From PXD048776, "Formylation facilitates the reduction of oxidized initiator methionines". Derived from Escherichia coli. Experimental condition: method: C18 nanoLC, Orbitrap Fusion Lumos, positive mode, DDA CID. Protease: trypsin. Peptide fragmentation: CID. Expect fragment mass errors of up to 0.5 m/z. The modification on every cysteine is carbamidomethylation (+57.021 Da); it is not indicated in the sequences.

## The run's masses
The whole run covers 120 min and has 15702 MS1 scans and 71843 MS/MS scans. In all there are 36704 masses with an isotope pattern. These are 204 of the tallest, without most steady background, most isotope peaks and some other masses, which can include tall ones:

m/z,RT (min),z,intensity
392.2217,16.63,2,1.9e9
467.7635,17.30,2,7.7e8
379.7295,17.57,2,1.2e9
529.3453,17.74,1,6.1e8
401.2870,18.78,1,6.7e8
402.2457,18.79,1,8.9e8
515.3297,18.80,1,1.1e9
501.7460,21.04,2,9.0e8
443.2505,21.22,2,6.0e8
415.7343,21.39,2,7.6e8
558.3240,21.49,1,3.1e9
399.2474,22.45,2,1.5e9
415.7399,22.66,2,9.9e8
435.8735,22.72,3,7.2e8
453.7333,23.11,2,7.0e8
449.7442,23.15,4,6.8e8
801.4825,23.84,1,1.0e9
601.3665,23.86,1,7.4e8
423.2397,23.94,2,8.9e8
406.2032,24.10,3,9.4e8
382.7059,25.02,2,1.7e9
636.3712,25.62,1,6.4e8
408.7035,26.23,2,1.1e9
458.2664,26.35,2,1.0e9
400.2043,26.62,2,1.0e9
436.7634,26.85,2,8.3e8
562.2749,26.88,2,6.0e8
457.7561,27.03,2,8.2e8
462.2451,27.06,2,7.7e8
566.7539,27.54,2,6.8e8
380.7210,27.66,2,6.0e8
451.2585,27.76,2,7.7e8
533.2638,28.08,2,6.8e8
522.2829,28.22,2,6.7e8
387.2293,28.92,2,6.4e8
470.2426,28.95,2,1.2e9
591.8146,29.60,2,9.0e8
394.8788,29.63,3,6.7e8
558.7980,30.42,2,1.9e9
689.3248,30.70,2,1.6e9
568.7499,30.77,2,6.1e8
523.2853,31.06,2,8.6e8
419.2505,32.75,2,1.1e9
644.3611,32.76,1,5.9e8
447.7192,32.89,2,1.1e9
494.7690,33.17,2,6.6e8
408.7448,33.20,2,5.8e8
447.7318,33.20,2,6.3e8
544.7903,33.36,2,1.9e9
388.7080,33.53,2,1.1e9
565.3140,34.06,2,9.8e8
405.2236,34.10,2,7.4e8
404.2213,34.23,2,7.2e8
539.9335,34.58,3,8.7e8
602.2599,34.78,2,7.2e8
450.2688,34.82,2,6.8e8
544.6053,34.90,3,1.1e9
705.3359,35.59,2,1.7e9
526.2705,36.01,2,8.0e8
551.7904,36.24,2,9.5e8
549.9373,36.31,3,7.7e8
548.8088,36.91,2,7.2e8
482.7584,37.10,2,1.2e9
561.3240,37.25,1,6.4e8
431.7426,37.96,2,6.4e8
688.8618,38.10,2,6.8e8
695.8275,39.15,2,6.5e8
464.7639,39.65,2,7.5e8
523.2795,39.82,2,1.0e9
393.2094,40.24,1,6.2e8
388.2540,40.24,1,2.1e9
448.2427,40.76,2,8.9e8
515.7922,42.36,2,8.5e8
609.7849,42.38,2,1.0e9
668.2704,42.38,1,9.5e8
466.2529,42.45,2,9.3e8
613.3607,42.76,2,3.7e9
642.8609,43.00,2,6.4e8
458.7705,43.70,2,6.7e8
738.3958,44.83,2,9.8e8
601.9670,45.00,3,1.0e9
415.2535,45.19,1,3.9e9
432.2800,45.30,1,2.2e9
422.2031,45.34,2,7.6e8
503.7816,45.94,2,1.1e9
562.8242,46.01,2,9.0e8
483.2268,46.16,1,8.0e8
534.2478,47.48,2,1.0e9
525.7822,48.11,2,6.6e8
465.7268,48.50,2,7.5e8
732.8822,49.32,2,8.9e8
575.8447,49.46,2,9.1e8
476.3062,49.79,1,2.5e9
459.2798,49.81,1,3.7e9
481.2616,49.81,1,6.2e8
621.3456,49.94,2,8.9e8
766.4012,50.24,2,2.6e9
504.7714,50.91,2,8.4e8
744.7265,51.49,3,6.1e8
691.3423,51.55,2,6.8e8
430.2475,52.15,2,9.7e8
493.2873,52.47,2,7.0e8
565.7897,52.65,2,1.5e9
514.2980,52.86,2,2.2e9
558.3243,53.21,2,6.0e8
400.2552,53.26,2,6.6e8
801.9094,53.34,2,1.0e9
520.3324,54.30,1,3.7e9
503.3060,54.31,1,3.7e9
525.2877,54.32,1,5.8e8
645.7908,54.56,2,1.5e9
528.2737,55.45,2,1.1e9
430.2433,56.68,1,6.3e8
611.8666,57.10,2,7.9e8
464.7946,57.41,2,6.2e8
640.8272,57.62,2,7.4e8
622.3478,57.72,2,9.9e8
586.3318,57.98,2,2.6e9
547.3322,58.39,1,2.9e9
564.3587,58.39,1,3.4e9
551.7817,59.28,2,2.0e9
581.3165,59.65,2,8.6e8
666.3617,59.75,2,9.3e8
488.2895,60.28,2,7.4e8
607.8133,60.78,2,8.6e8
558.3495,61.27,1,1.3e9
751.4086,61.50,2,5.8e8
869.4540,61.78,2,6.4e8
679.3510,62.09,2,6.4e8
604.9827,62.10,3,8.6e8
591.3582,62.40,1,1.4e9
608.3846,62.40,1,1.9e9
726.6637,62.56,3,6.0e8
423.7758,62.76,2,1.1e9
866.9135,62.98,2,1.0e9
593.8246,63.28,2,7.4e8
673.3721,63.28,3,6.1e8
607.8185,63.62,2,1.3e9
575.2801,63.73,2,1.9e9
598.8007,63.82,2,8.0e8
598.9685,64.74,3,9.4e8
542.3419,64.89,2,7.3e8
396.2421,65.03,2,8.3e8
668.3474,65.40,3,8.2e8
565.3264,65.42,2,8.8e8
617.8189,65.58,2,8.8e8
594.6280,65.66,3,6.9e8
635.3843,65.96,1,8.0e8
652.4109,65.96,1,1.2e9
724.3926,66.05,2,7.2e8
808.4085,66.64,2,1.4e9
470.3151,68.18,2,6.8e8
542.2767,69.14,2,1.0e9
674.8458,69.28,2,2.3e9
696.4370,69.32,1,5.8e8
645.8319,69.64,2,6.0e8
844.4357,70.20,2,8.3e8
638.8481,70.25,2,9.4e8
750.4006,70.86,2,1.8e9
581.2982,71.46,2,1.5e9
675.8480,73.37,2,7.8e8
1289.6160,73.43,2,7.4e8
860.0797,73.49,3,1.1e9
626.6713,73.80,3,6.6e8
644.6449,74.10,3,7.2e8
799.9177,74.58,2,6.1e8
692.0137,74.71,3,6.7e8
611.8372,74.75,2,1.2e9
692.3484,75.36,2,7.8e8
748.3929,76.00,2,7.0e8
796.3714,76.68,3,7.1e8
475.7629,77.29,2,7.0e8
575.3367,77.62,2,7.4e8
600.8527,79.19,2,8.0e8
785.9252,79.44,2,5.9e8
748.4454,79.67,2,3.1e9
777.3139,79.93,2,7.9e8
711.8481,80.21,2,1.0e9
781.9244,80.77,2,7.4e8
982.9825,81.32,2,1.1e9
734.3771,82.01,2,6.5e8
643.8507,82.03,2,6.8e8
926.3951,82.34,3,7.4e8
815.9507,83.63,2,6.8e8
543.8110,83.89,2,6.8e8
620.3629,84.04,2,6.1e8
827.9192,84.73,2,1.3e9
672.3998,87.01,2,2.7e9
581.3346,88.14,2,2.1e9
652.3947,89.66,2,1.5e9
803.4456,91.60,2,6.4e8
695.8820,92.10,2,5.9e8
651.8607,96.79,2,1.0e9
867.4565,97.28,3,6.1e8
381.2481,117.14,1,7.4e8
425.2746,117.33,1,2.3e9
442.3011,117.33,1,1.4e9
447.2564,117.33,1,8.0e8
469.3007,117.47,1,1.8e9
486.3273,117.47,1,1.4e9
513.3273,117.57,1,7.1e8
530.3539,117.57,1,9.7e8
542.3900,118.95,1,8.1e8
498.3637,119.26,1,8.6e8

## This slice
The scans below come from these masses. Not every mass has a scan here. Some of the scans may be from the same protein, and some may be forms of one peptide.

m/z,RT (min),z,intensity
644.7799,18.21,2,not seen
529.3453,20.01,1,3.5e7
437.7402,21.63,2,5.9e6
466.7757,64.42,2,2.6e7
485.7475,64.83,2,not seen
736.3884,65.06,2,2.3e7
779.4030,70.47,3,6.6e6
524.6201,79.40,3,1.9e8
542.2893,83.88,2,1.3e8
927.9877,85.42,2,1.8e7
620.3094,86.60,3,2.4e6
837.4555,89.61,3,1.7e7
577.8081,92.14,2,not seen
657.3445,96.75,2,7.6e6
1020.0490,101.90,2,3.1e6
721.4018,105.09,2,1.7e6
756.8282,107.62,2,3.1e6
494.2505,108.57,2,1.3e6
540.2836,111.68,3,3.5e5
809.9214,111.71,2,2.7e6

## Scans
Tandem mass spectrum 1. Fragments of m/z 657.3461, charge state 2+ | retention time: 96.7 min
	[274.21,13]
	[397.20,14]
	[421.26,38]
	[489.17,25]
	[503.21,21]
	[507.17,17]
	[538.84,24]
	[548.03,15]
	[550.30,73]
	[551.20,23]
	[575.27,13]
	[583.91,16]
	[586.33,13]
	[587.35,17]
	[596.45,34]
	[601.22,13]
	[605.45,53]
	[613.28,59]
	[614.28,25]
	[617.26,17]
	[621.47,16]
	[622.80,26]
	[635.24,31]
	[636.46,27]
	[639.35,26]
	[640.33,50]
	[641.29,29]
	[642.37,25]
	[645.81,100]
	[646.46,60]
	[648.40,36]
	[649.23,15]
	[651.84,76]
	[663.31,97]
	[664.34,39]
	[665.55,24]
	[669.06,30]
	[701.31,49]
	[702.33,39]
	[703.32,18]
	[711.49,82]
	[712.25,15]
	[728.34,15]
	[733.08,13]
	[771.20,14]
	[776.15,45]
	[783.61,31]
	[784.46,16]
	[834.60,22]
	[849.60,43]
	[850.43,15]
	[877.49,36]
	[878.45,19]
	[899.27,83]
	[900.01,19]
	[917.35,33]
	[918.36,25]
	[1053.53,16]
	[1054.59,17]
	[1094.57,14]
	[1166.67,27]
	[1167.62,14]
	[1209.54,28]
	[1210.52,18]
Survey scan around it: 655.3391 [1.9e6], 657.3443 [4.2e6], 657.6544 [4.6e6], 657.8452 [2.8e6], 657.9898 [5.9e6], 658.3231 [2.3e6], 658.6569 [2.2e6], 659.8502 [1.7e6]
Putative peptide: GIILSEDPLDIE [80%]
Peak annotations: b4 = 397.20, y4 = 489.17, y5 = 586.33, b6 = 613.28, b6 isotope = 614.28, prec-18^2 = 648.40, y6 = 701.31, b7 = 728.34, y8 = 917.35, y8 isotope = 918.36, b10 = 1053.53, b11 = 1166.67, b11 isotope = 1167.62

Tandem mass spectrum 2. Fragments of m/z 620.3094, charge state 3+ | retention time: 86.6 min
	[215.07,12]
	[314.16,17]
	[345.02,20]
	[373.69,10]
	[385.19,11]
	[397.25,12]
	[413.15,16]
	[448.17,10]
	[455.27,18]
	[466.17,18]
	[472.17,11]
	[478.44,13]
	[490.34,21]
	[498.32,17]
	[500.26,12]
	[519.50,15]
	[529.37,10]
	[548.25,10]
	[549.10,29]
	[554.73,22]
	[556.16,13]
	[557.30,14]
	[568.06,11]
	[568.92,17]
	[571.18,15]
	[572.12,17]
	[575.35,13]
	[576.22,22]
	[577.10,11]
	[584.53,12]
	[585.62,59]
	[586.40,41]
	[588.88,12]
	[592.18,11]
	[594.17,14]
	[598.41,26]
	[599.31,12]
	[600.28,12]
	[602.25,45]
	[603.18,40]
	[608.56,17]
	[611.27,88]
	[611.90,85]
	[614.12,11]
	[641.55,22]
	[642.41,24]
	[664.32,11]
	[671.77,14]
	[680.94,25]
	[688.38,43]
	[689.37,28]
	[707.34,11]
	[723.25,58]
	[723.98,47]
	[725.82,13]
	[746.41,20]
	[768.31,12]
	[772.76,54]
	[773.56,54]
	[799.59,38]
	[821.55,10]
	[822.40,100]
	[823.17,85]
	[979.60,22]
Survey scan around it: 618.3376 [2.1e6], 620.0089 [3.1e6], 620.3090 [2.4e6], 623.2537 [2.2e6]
Putative peptide: NFALAM[+15.9949]PYLVEQGFSR [99%]
Peak annotations: y4 = 466.17, b5-17 = 500.26, b9^2 = 519.50, b10^2 = 568.92, y5 = 594.17, y10^2 = 598.41, b6 = 664.32, y11^2 = 671.77, b12-18^2 = 688.38, y12^2 = 707.34, y6 = 723.25, b13^2 = 725.82, y14^2 or b14^2 = 799.59, y7 = 822.40

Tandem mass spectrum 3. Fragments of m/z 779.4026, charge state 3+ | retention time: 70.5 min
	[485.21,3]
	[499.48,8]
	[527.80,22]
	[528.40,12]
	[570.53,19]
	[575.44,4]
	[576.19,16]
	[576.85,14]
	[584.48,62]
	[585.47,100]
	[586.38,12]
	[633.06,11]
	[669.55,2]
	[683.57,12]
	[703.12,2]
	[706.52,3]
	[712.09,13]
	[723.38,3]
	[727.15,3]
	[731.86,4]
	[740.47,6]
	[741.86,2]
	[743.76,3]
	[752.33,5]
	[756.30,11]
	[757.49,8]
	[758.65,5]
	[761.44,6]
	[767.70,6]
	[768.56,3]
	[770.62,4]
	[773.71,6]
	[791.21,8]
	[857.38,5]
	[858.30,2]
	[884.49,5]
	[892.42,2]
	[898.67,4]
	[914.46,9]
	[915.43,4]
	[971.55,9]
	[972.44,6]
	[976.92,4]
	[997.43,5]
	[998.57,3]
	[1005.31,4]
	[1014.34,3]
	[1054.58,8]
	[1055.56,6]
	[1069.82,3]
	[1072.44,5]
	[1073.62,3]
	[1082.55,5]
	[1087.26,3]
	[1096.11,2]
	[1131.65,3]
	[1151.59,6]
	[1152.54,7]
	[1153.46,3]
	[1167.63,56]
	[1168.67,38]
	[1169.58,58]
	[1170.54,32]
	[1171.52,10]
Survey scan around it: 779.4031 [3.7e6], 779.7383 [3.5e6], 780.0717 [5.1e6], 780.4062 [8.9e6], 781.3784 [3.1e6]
Putative peptide: PTADRPFVLGLPTGGTPM[+15.9949]TTYK [99%]
Peak annotations: b9^2 = 499.48, b10^2 = 527.80, b11^2 = 584.48, y11^2 = 585.47, b12^2 = 633.06, b13^2 = 683.57, b14^2 = 712.09, b15^2 = 740.47, y6 = 756.30, b16^2 = 791.21, y7 = 857.38, y7 isotope = 858.30, b8 = 884.49, y17^2 = 898.67, y8 = 914.46, y8 isotope = 915.43, y9 = 971.55, y9 isotope = 972.44, b10 = 1054.58, y10 = 1072.44, y10 isotope = 1073.62, y11-18 = 1151.59, b11 = 1167.63, b11 isotope = 1168.67, y11 = 1169.58, y11 isotope = 1170.54

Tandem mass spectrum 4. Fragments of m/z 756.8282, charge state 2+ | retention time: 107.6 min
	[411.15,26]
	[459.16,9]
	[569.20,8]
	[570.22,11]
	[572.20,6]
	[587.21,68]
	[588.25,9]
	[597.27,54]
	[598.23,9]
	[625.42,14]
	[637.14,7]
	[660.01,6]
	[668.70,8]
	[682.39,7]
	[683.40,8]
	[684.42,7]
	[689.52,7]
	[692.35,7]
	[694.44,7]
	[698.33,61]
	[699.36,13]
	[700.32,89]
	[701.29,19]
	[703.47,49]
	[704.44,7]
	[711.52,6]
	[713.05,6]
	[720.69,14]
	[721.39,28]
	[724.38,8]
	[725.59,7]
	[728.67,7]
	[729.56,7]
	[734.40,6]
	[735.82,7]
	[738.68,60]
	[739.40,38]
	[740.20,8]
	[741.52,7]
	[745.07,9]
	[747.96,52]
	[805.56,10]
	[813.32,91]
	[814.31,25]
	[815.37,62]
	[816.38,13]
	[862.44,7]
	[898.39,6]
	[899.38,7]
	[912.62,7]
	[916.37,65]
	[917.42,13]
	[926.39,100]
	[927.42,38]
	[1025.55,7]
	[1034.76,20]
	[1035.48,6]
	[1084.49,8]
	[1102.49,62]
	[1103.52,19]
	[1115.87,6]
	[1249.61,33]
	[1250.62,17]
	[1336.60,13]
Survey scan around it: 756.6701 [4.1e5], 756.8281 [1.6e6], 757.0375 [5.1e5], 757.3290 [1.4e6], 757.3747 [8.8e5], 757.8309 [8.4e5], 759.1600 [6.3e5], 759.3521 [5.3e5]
Putative peptide: QDEDVLDTWFSSA [99%]
Peak annotations: y4 = 411.15, b5-18 = 569.20, b5-17 = 570.22, b5 = 587.21, b5 isotope = 588.25, y5 = 597.27, y5 isotope = 598.23, b6-18 = 682.39, b6-17 = 683.40, y6 = 698.33, y6 isotope = 699.36, b6 = 700.32, b6 isotope = 701.29, prec-18^2 = 747.96, y7 = 813.32, y7 isotope = 814.31, b7 = 815.37, b7 isotope = 816.38, b8-18 = 898.39, b8-17 = 899.38, b8 = 916.37, b8 isotope = 917.42, y8 = 926.39, y8 isotope = 927.42, y9 = 1025.55, b9-18 = 1084.49, b9 = 1102.49, b9 isotope = 1103.52, b10 = 1249.61, b10 isotope = 1250.62, b11 = 1336.60

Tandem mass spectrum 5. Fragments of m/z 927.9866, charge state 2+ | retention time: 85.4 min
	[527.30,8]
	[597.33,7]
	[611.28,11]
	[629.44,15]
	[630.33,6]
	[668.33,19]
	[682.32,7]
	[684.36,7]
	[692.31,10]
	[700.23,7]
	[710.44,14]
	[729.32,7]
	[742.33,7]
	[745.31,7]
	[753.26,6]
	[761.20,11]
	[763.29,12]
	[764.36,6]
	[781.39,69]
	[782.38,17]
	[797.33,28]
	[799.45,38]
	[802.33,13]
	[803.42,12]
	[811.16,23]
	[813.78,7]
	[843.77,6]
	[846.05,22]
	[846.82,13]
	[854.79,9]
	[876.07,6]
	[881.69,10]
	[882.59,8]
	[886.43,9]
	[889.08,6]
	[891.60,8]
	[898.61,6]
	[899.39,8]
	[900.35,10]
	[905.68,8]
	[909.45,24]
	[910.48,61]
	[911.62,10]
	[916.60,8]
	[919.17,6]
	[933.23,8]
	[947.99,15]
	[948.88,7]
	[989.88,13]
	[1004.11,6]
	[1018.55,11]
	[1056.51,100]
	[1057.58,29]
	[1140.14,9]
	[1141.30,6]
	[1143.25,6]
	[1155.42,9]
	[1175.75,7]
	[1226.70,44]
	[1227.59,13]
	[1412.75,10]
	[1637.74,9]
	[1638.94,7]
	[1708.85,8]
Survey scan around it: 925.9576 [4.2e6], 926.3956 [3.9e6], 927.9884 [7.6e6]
Putative peptide: TDLISVAVEPTDSPVIAQ [99%]
Peak annotations: y5 = 527.30, y6-17 = 597.33, b6-18 = 611.28, b6 = 629.44, b6 isotope = 630.33, b7-18 = 682.32, b7 = 700.23, y7 = 729.32, b8-18 = 781.39, b8-18 isotope = 782.38, b8 = 799.45, y9-18 = 909.45, b9-18 or y9-17 = 910.48, prec-18^2 = 919.17, y10 = 1056.51, y10 isotope = 1057.58, y11 = 1155.42, y12 = 1226.70, y12 isotope = 1227.59, y14 = 1412.75, b16 = 1637.74, b17 = 1708.85

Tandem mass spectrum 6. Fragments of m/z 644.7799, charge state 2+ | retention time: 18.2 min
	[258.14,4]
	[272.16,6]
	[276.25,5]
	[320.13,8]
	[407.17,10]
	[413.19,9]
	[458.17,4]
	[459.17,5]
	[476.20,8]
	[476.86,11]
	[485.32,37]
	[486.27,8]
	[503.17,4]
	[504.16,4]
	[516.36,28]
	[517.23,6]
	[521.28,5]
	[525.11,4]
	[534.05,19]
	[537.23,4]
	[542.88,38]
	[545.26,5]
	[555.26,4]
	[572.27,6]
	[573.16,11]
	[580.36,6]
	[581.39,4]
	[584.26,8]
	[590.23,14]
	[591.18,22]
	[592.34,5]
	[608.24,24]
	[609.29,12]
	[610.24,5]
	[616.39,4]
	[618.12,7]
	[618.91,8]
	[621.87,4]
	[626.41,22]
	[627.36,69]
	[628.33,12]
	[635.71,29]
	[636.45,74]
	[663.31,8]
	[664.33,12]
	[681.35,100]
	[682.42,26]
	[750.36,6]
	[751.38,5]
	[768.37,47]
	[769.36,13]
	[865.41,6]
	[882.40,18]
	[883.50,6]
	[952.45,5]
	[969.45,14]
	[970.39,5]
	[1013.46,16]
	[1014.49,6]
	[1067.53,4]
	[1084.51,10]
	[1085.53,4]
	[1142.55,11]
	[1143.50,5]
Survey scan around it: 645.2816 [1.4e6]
Putative peptide: GFDSNSPGNHEK [99%]
Peak annotations: y2-18 = 258.14, y2 = 276.25, b3 = 320.13, b4 = 407.17, y3 = 413.19, y9-18^2 = 476.20, y9^2 = 485.32, b5-18 = 503.17, b5 = 521.28, y10^2 = 542.88, y5 = 584.26, b6-18 = 590.23, b6-17 = 591.18, b6-17 isotope = 592.34, b6 = 608.24, b6 isotope = 609.29, y11^2 = 616.39, prec-18^2 = 635.71, y6-18 = 663.31, y6-17 = 664.33, y6 = 681.35, y6 isotope = 682.42, y7-18 = 750.36, y7 = 768.37, y7 isotope = 769.36, y8-17 = 865.41, y8 = 882.40, y8 isotope = 883.50, y9-17 = 952.45, y9 = 969.45, y9 isotope = 970.39, b10 = 1013.46, b10 isotope = 1014.49, y10-17 = 1067.53, y10 = 1084.51, y10 isotope = 1085.53, b11 = 1142.55, b11 isotope = 1143.50

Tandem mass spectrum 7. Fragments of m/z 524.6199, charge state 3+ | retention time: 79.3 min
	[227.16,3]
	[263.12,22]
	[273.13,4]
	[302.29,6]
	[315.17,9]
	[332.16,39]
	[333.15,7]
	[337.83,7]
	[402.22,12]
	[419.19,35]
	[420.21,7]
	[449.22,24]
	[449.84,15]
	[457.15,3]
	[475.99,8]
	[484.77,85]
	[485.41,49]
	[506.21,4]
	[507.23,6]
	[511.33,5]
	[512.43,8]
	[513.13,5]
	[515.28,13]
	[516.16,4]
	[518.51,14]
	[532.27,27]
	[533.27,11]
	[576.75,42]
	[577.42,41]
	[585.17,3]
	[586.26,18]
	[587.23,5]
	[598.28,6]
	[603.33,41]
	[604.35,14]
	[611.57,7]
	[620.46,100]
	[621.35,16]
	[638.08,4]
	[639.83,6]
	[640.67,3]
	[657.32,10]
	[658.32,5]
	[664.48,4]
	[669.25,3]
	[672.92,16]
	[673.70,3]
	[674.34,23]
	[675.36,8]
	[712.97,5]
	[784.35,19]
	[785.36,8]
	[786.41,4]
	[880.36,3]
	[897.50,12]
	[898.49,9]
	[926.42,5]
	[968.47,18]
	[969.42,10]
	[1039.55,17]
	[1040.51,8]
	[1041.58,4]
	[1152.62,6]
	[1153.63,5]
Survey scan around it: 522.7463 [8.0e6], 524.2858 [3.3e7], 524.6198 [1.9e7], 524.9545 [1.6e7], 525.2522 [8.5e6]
Putative peptide: LLDNAAADLAAISGQK picked at isotope +1 [90%]
Peak annotations: b2 = 227.16, y6^2 = 302.29, y3-17 = 315.17, y3 = 332.16, y7^2 = 337.83, y4-17 = 402.22, y4 = 419.19, y4 isotope = 420.21, b9^2 = 449.22, b10^2 = 484.77, b11-18^2 = 511.33, y5-17 = 515.28, y5-17 isotope = 516.16, prec-18^3 = 518.51, y5 = 532.27, y5 isotope = 533.27, b12^2 = 576.75, y6-17 = 586.26, y6-17 isotope = 587.23, b6 = 598.28, y6 = 603.33, y6 isotope = 604.35, b13^2 = 620.46, b14-18^2 = 639.83, y7-17 = 657.32, y7-17 isotope = 658.32, b7 = 669.25, y14^2 = 672.92, y7 = 674.34, y7 isotope = 675.36, b15^2 = 712.97, b8 = 784.35, b8 isotope = 785.36, b9 = 897.50, b9 isotope = 898.49, b10 = 968.47, b10 isotope = 969.42, b11 = 1039.55, b11 isotope = 1040.51, b12 = 1152.62, b12 isotope = 1153.63

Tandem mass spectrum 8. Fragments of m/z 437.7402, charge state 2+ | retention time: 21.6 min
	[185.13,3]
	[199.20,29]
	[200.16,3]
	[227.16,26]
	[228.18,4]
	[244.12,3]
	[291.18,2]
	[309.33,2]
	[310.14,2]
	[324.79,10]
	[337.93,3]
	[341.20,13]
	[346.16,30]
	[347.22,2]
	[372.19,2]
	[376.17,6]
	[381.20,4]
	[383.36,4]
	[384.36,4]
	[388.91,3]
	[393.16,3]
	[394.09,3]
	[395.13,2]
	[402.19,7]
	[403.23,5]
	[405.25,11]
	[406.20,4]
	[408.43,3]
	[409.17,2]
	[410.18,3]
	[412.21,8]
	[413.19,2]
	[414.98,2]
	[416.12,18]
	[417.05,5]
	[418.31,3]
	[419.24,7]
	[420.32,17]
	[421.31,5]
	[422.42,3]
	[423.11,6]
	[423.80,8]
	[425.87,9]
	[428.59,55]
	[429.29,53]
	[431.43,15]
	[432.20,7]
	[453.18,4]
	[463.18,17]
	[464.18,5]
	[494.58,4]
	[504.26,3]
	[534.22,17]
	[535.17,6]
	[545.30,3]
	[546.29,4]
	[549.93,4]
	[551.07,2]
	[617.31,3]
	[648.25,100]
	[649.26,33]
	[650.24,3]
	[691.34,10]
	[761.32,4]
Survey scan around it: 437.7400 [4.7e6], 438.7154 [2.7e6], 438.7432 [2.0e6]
Putative peptide: LLNASNSR [99%]
Peak annotations: a2 = 199.20, b2 = 227.16, y2-18 = 244.12, y6^2 = 324.79, b3 = 341.20, y3 = 376.17, b4 = 412.21, b4 isotope = 413.19, prec-18^2 = 428.59, y4 = 463.18, y4 isotope = 464.18, y5 = 534.22, y5 isotope = 535.17, y6 = 648.25, y6 isotope = 649.26, y7 = 761.32

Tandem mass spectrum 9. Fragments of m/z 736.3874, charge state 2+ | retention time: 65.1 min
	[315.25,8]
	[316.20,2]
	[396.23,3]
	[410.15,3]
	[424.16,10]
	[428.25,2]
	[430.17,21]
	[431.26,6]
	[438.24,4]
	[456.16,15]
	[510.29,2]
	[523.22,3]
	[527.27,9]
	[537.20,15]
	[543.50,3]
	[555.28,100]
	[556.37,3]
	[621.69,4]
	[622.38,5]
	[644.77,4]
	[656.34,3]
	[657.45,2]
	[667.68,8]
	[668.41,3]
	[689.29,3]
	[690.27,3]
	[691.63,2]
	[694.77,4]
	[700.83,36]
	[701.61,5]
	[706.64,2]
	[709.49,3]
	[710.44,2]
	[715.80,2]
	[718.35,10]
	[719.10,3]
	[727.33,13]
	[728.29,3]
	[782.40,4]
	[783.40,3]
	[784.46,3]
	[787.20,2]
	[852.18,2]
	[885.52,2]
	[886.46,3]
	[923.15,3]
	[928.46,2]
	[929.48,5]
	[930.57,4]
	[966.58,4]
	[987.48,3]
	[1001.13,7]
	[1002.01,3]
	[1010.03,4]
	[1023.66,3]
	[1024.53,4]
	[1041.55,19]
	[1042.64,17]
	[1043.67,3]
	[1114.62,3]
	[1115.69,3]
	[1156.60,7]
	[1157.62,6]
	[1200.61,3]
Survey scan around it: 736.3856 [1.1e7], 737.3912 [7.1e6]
Putative peptide: DLQQ[+0.9840]TTQLLDPAK [30%]; DLQ[+0.9840]QTTQLLDPAK [25%]; DLQQTTQ[+0.9840]LLDPAK [20%]
The peaks do not settle the modification site.
Peak annotations for the leading candidate: y3 = 315.25, y4 = 430.17, y4 isotope = 431.26, y5 = 543.50, y11^2 = 622.38, y6 = 656.34, prec-18^2 = 727.33, y8 = 885.52, b8 = 929.48, b8 isotope = 930.57, b9-18 = 1024.53, b10 = 1157.62

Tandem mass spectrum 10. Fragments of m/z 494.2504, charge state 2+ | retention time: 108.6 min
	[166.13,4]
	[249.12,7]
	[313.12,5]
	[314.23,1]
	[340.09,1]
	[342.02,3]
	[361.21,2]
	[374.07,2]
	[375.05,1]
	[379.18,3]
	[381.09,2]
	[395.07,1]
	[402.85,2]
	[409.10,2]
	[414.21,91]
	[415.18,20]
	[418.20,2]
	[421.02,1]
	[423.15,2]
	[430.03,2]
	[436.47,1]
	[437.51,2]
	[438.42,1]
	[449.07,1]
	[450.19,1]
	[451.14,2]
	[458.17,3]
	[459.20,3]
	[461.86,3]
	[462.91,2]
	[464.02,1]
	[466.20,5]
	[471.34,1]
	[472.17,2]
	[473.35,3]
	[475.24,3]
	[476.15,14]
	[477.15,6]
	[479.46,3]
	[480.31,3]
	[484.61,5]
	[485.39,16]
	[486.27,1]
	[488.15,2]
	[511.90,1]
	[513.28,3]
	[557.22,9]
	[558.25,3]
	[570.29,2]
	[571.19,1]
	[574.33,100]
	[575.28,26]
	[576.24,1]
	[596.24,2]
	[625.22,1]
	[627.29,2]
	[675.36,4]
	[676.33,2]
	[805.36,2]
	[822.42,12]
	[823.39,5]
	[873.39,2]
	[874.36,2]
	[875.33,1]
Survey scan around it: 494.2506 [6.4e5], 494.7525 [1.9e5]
Putative peptide: VNFGGVTFF [99%]
Peak annotations: y1 = 166.13, y2 = 313.12, y3 = 414.21, y3 isotope = 415.18, b5-17 = 458.17, b5 = 475.24, prec-18^2 = 485.39, y4 = 513.28, b6-17 = 557.22, b6-17 isotope = 558.25, b6 = 574.33, b6 isotope = 575.28, b7 = 675.36, b7 isotope = 676.33, b8 = 822.42, b8 isotope = 823.39

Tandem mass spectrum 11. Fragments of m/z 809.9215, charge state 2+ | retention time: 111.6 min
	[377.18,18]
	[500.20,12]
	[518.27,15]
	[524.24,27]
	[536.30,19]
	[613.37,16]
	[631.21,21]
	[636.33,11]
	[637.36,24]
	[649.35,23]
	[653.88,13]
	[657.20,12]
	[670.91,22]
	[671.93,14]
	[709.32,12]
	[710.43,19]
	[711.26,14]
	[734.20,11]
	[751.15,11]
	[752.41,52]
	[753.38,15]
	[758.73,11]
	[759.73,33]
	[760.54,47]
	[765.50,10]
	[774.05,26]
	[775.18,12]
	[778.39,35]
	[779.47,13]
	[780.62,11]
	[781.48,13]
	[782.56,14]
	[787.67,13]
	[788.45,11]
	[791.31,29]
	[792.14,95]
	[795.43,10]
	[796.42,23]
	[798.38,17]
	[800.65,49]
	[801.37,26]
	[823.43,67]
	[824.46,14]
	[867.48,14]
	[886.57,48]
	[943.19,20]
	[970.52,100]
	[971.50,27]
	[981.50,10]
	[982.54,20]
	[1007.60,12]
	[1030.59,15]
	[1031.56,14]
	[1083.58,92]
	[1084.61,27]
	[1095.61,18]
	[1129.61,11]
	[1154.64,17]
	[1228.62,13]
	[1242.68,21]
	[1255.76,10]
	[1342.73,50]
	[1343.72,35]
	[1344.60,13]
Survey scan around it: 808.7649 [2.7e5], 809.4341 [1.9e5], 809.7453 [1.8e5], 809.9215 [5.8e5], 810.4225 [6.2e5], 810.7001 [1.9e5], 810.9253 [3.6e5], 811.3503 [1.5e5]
Putative peptide: YLSTALFADLFTEK [99%]
Peak annotations: y3 = 377.18, b5-18 = 518.27, y4 = 524.24, b5 = 536.30, y5 = 637.36, b6 = 649.35, y6 = 752.41, y6 isotope = 753.38, b7-18 = 778.39, b7-18 isotope = 779.47, b7 = 796.42, prec-18^2 = 800.65, y7 = 823.43, y7 isotope = 824.46, b8 = 867.48, y8 = 970.52, y8 isotope = 971.50, b9 = 982.54, y9 = 1083.58, y9 isotope = 1084.61, b10 = 1095.61, y10 = 1154.64, b11 = 1242.68, y11 = 1255.76, y12 = 1342.73

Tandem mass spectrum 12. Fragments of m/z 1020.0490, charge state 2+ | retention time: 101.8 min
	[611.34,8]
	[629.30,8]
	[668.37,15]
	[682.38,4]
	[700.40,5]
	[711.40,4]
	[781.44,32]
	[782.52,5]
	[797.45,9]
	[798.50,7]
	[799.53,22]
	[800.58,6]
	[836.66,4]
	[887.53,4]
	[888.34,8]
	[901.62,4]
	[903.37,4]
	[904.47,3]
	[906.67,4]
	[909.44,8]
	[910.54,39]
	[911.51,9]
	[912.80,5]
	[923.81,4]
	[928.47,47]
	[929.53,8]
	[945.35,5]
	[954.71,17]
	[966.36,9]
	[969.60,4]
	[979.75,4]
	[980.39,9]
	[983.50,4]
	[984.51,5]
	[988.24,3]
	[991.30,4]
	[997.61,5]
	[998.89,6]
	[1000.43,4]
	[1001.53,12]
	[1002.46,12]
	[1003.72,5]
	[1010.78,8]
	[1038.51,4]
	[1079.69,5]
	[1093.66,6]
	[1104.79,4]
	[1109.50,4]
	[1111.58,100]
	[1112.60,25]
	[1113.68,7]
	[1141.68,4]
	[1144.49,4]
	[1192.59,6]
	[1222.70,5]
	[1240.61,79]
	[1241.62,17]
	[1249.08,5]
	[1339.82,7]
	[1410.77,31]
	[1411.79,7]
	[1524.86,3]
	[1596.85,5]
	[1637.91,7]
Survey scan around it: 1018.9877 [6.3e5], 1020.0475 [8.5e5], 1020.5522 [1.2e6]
Against scan 5, this peptide measures about 184.12 Da heavier. Recurring here: that scan's b6, b7, b8 and b16. Moved by the same mass: scan 5's y5 to 711.40 (y7 here), y10 to 1240.61 (y12 here), y11 to 1339.82 (y13 here), y12 to 1410.77 (y14 here), y14 to 1596.85 (y16 here).
Putative peptide: TDLISVAVEPTDSPVIAQAL [90%]
Peak annotations: b6-18 = 611.34, b6 = 629.30, b7-18 = 682.38, b7 = 700.40, y7 = 711.40, b8-18 = 781.44, b8-18 isotope = 782.52, y8 = 798.50, b8 = 799.53, b8 isotope = 800.58, b9-18 = 910.54, b9-18 isotope = 911.51, b9 = 928.47, b9 isotope = 929.53, y11-18 = 1093.66, y11 = 1111.58, y11 isotope = 1112.60, y12-18 = 1222.70, y12 = 1240.61, b12 = 1241.62, y13 = 1339.82, y14 = 1410.77, y14 isotope = 1411.79, b15 = 1524.86, y16 = 1596.85, b16 = 1637.91

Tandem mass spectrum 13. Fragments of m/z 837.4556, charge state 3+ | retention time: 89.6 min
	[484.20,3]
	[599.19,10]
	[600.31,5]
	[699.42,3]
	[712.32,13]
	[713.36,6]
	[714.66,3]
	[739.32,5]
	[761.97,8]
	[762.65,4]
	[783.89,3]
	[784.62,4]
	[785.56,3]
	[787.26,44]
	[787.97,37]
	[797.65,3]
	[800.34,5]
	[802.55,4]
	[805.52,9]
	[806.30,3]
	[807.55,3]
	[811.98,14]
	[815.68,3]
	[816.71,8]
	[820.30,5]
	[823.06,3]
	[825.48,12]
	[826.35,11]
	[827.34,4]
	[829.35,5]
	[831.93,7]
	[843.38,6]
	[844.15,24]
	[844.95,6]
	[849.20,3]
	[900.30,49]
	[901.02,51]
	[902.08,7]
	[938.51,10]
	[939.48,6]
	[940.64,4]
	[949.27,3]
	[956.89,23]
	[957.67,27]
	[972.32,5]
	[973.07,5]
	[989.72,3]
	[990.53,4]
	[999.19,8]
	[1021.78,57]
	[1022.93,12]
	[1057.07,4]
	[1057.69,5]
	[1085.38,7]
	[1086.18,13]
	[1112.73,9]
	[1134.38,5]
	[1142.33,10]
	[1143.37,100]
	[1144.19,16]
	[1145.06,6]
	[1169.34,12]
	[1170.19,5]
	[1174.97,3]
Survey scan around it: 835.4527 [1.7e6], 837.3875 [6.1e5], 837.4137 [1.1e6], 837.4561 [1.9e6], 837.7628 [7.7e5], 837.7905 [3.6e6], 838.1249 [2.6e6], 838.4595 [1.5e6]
Putative peptide: IIDGAELLIPM[+15.9949]AGLINKEDELAR [90%]
Peak annotations: b6 = 599.19, b6 isotope = 600.31, b7 or b14^2 = 712.32, y14^2 = 787.26, b8 = 825.48, y16^2 = 900.30, b9 = 938.51, b9 isotope = 939.48, y17^2 = 956.89, y21^2 = 1142.33

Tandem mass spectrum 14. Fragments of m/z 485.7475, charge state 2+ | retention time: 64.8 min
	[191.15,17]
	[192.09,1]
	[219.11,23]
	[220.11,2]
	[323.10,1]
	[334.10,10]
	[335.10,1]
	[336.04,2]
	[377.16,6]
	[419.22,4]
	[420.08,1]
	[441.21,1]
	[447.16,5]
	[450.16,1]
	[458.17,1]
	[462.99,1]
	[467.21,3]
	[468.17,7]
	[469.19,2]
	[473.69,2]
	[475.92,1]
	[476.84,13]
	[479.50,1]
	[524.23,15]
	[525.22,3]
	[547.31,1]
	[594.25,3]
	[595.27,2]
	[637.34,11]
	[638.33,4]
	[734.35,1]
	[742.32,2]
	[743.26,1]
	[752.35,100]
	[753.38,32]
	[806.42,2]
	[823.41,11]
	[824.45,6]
Compared with scan 11, this peptide measures about 648.35 Da lighter. Shared peaks include scan 11's y3, y4, y5, y6 and y7. Shifted by that mass: that scan's b8 to 219.11 (b2 here), b9 to 334.10 (b3 here), b10 to 447.16 (b4 here), b11 to 594.25 (b5 here).
Putative peptide: FADLFTEK [99%]
Peak annotations: a2 = 191.15, b2 = 219.11, b3 = 334.10, y3 = 377.16, a4 = 419.22, b4 = 447.16, prec-18^2 = 476.84, y4 = 524.23, y4 isotope = 525.22, b5 = 594.25, b5 isotope = 595.27, y5 = 637.34, y5 isotope = 638.33, y6 = 752.35, y6 isotope = 753.38, y7 = 823.41

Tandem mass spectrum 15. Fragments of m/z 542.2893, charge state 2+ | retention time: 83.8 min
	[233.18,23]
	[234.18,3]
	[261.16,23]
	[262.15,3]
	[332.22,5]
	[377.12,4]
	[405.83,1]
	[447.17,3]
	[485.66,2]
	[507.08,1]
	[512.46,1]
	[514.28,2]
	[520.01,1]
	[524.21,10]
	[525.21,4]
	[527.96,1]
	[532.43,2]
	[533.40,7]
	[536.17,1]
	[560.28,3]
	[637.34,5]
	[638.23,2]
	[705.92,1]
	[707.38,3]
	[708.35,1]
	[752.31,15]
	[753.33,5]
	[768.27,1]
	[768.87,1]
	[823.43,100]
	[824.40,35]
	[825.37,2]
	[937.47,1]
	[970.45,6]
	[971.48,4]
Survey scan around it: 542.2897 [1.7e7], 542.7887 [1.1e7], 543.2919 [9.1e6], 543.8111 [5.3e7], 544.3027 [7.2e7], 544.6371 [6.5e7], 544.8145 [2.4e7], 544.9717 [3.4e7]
Against scan 14, the neutral mass is about 113.08 Da heavier. Recurring here: scan 14's y3, y4, y5, y6 and y7. Moved by the same mass: that scan's b2 to 332.22 (b3 here), b3 to 447.17 (b4 here), b4 to 560.28 (b5 here), b5 to 707.38 (b6 here).
Putative peptide: LFADLFTEK [99%]
Peak annotations: a2 = 233.18, b2 = 261.16, b3 = 332.22, y3 = 377.12, b4 = 447.17, y4 = 524.21, y4 isotope = 525.21, prec-18^2 = 533.40, b5 = 560.28, y5 = 637.34, y5 isotope = 638.23, b6 = 707.38, b6 isotope = 708.35, y6 = 752.31, y6 isotope = 753.33, y7 = 823.43, y7 isotope = 824.40, b8 = 937.47, y8 = 970.45, y8 isotope = 971.48

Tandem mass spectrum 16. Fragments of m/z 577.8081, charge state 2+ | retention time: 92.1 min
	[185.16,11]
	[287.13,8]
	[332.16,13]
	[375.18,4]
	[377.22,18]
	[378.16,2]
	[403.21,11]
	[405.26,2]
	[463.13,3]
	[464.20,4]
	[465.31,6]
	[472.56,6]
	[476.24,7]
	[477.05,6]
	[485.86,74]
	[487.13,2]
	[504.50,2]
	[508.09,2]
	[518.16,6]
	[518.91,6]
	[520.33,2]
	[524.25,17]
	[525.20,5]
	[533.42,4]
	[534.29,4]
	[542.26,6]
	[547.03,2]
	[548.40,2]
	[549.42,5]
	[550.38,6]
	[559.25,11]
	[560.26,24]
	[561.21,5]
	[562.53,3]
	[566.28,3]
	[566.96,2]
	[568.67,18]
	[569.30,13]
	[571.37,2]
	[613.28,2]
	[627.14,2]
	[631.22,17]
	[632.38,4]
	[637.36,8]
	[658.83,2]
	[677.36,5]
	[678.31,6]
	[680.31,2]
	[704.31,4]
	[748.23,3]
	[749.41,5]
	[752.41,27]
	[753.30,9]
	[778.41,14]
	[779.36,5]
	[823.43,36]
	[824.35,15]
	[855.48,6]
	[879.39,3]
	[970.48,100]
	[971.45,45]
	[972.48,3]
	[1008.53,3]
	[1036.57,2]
Against scan 15, this peptide measures about 71.04 Da heavier. Shared peaks include scan 15's y3, y4, y5, y6, y7 and y8. Shifted by that mass: that scan's b2 to 332.16 (b3 here), b3 to 403.21 (b4 here), b4 to 518.16 (b5 here), b5 to 631.22 (b6 here), b6 to 778.41 (b7 here).
Putative peptide: ALFADLFTEK [99%]
Peak annotations: b2 = 185.16, b3 = 332.16, a4 = 375.18, y3 = 377.22, y3 isotope = 378.16, b4 = 403.21, y8^2 = 485.86, b5 = 518.16, y4 = 524.25, y4 isotope = 525.20, y9^2 = 542.26, prec-18^2 = 568.67, b6-18 = 613.28, b6 = 631.22, b6 isotope = 632.38, y5 = 637.36, y6 = 752.41, y6 isotope = 753.30, b7 = 778.41, b7 isotope = 779.36, y7 = 823.43, y7 isotope = 824.35, b8 = 879.39, y8 = 970.48, y8 isotope = 971.45, b9 = 1008.53

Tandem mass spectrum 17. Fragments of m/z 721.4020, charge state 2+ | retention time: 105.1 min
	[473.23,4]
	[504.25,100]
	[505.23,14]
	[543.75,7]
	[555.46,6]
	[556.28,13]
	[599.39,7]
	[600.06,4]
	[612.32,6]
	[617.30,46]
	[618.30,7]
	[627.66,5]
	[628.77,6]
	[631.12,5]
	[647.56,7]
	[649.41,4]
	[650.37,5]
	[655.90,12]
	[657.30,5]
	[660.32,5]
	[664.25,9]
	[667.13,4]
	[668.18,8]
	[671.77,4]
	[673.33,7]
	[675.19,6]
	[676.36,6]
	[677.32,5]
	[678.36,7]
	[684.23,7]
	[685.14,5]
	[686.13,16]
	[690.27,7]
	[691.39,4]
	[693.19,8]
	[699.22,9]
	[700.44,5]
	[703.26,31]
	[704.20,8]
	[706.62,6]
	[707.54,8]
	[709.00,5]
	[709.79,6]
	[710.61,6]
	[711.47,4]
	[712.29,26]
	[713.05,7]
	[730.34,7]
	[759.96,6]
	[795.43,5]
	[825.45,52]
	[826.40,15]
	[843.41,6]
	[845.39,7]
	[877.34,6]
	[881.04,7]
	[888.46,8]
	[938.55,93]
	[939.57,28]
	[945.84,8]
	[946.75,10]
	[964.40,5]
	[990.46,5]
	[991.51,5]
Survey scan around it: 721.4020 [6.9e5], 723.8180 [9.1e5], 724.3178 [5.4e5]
Putative peptide: IIDGAELLIPM[+15.9949]AGL [70%]
Peak annotations: y5 = 504.25, y5 isotope = 505.23, y6 = 617.30, y6 isotope = 618.30, y7 = 730.34, b8 = 825.45, b8 isotope = 826.40, y8 = 843.41, b9 = 938.55, b9 isotope = 939.57

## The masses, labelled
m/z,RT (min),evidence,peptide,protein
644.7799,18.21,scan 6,GFDSNSPGNHEK,ycfP
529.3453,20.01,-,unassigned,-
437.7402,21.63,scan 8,LLNASNSR,ftsP
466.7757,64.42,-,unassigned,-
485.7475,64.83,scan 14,FADLFTEK,cysK
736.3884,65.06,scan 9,DLQQ[+0.9840]TTQLLDPAK (only a guess),"malM, if the peptide is right"
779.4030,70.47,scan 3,PTADRPFVLGLPTGGTPM[+15.9949]TTYK,nagB
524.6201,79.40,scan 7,LLDNAAADLAAISGQK picked at isotope +1,rplE
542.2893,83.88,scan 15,LFADLFTEK,cysK
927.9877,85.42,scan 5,TDLISVAVEPTDSPVIAQ,cysK
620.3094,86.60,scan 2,NFALAM[+15.9949]PYLVEQGFSR,glpT
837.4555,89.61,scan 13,IIDGAELLIPM[+15.9949]AGLINKEDELAR,valS
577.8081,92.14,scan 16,ALFADLFTEK,cysK
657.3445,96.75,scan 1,GIILSEDPLDIE (uncertain),"rraA, if the peptide is right"
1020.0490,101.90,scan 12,TDLISVAVEPTDSPVIAQAL,cysK
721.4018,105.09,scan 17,IIDGAELLIPM[+15.9949]AGL (uncertain),"valS, if the peptide is right"
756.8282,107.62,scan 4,QDEDVLDTWFSSA,valS
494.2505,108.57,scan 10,VNFGGVTFF,rraA
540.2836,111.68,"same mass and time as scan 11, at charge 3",YLSTALFADLFTEK,cysK
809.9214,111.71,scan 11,YLSTALFADLFTEK,cysK

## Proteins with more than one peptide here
- Scans 4 and 13: 2 peptides of Valine--tRNA ligase (valS, Q8XCB3). These scans cover residues 468-480 and 869-891 of its 951 residues. Scan 17 may belong here too.
- Scans 5, 11, 12, 14, 15 and 16: 6 peptides of Cysteine synthase A (cysK, P0ABK6). These scans cover residues 196-215 and 306-319 of its 323 residues.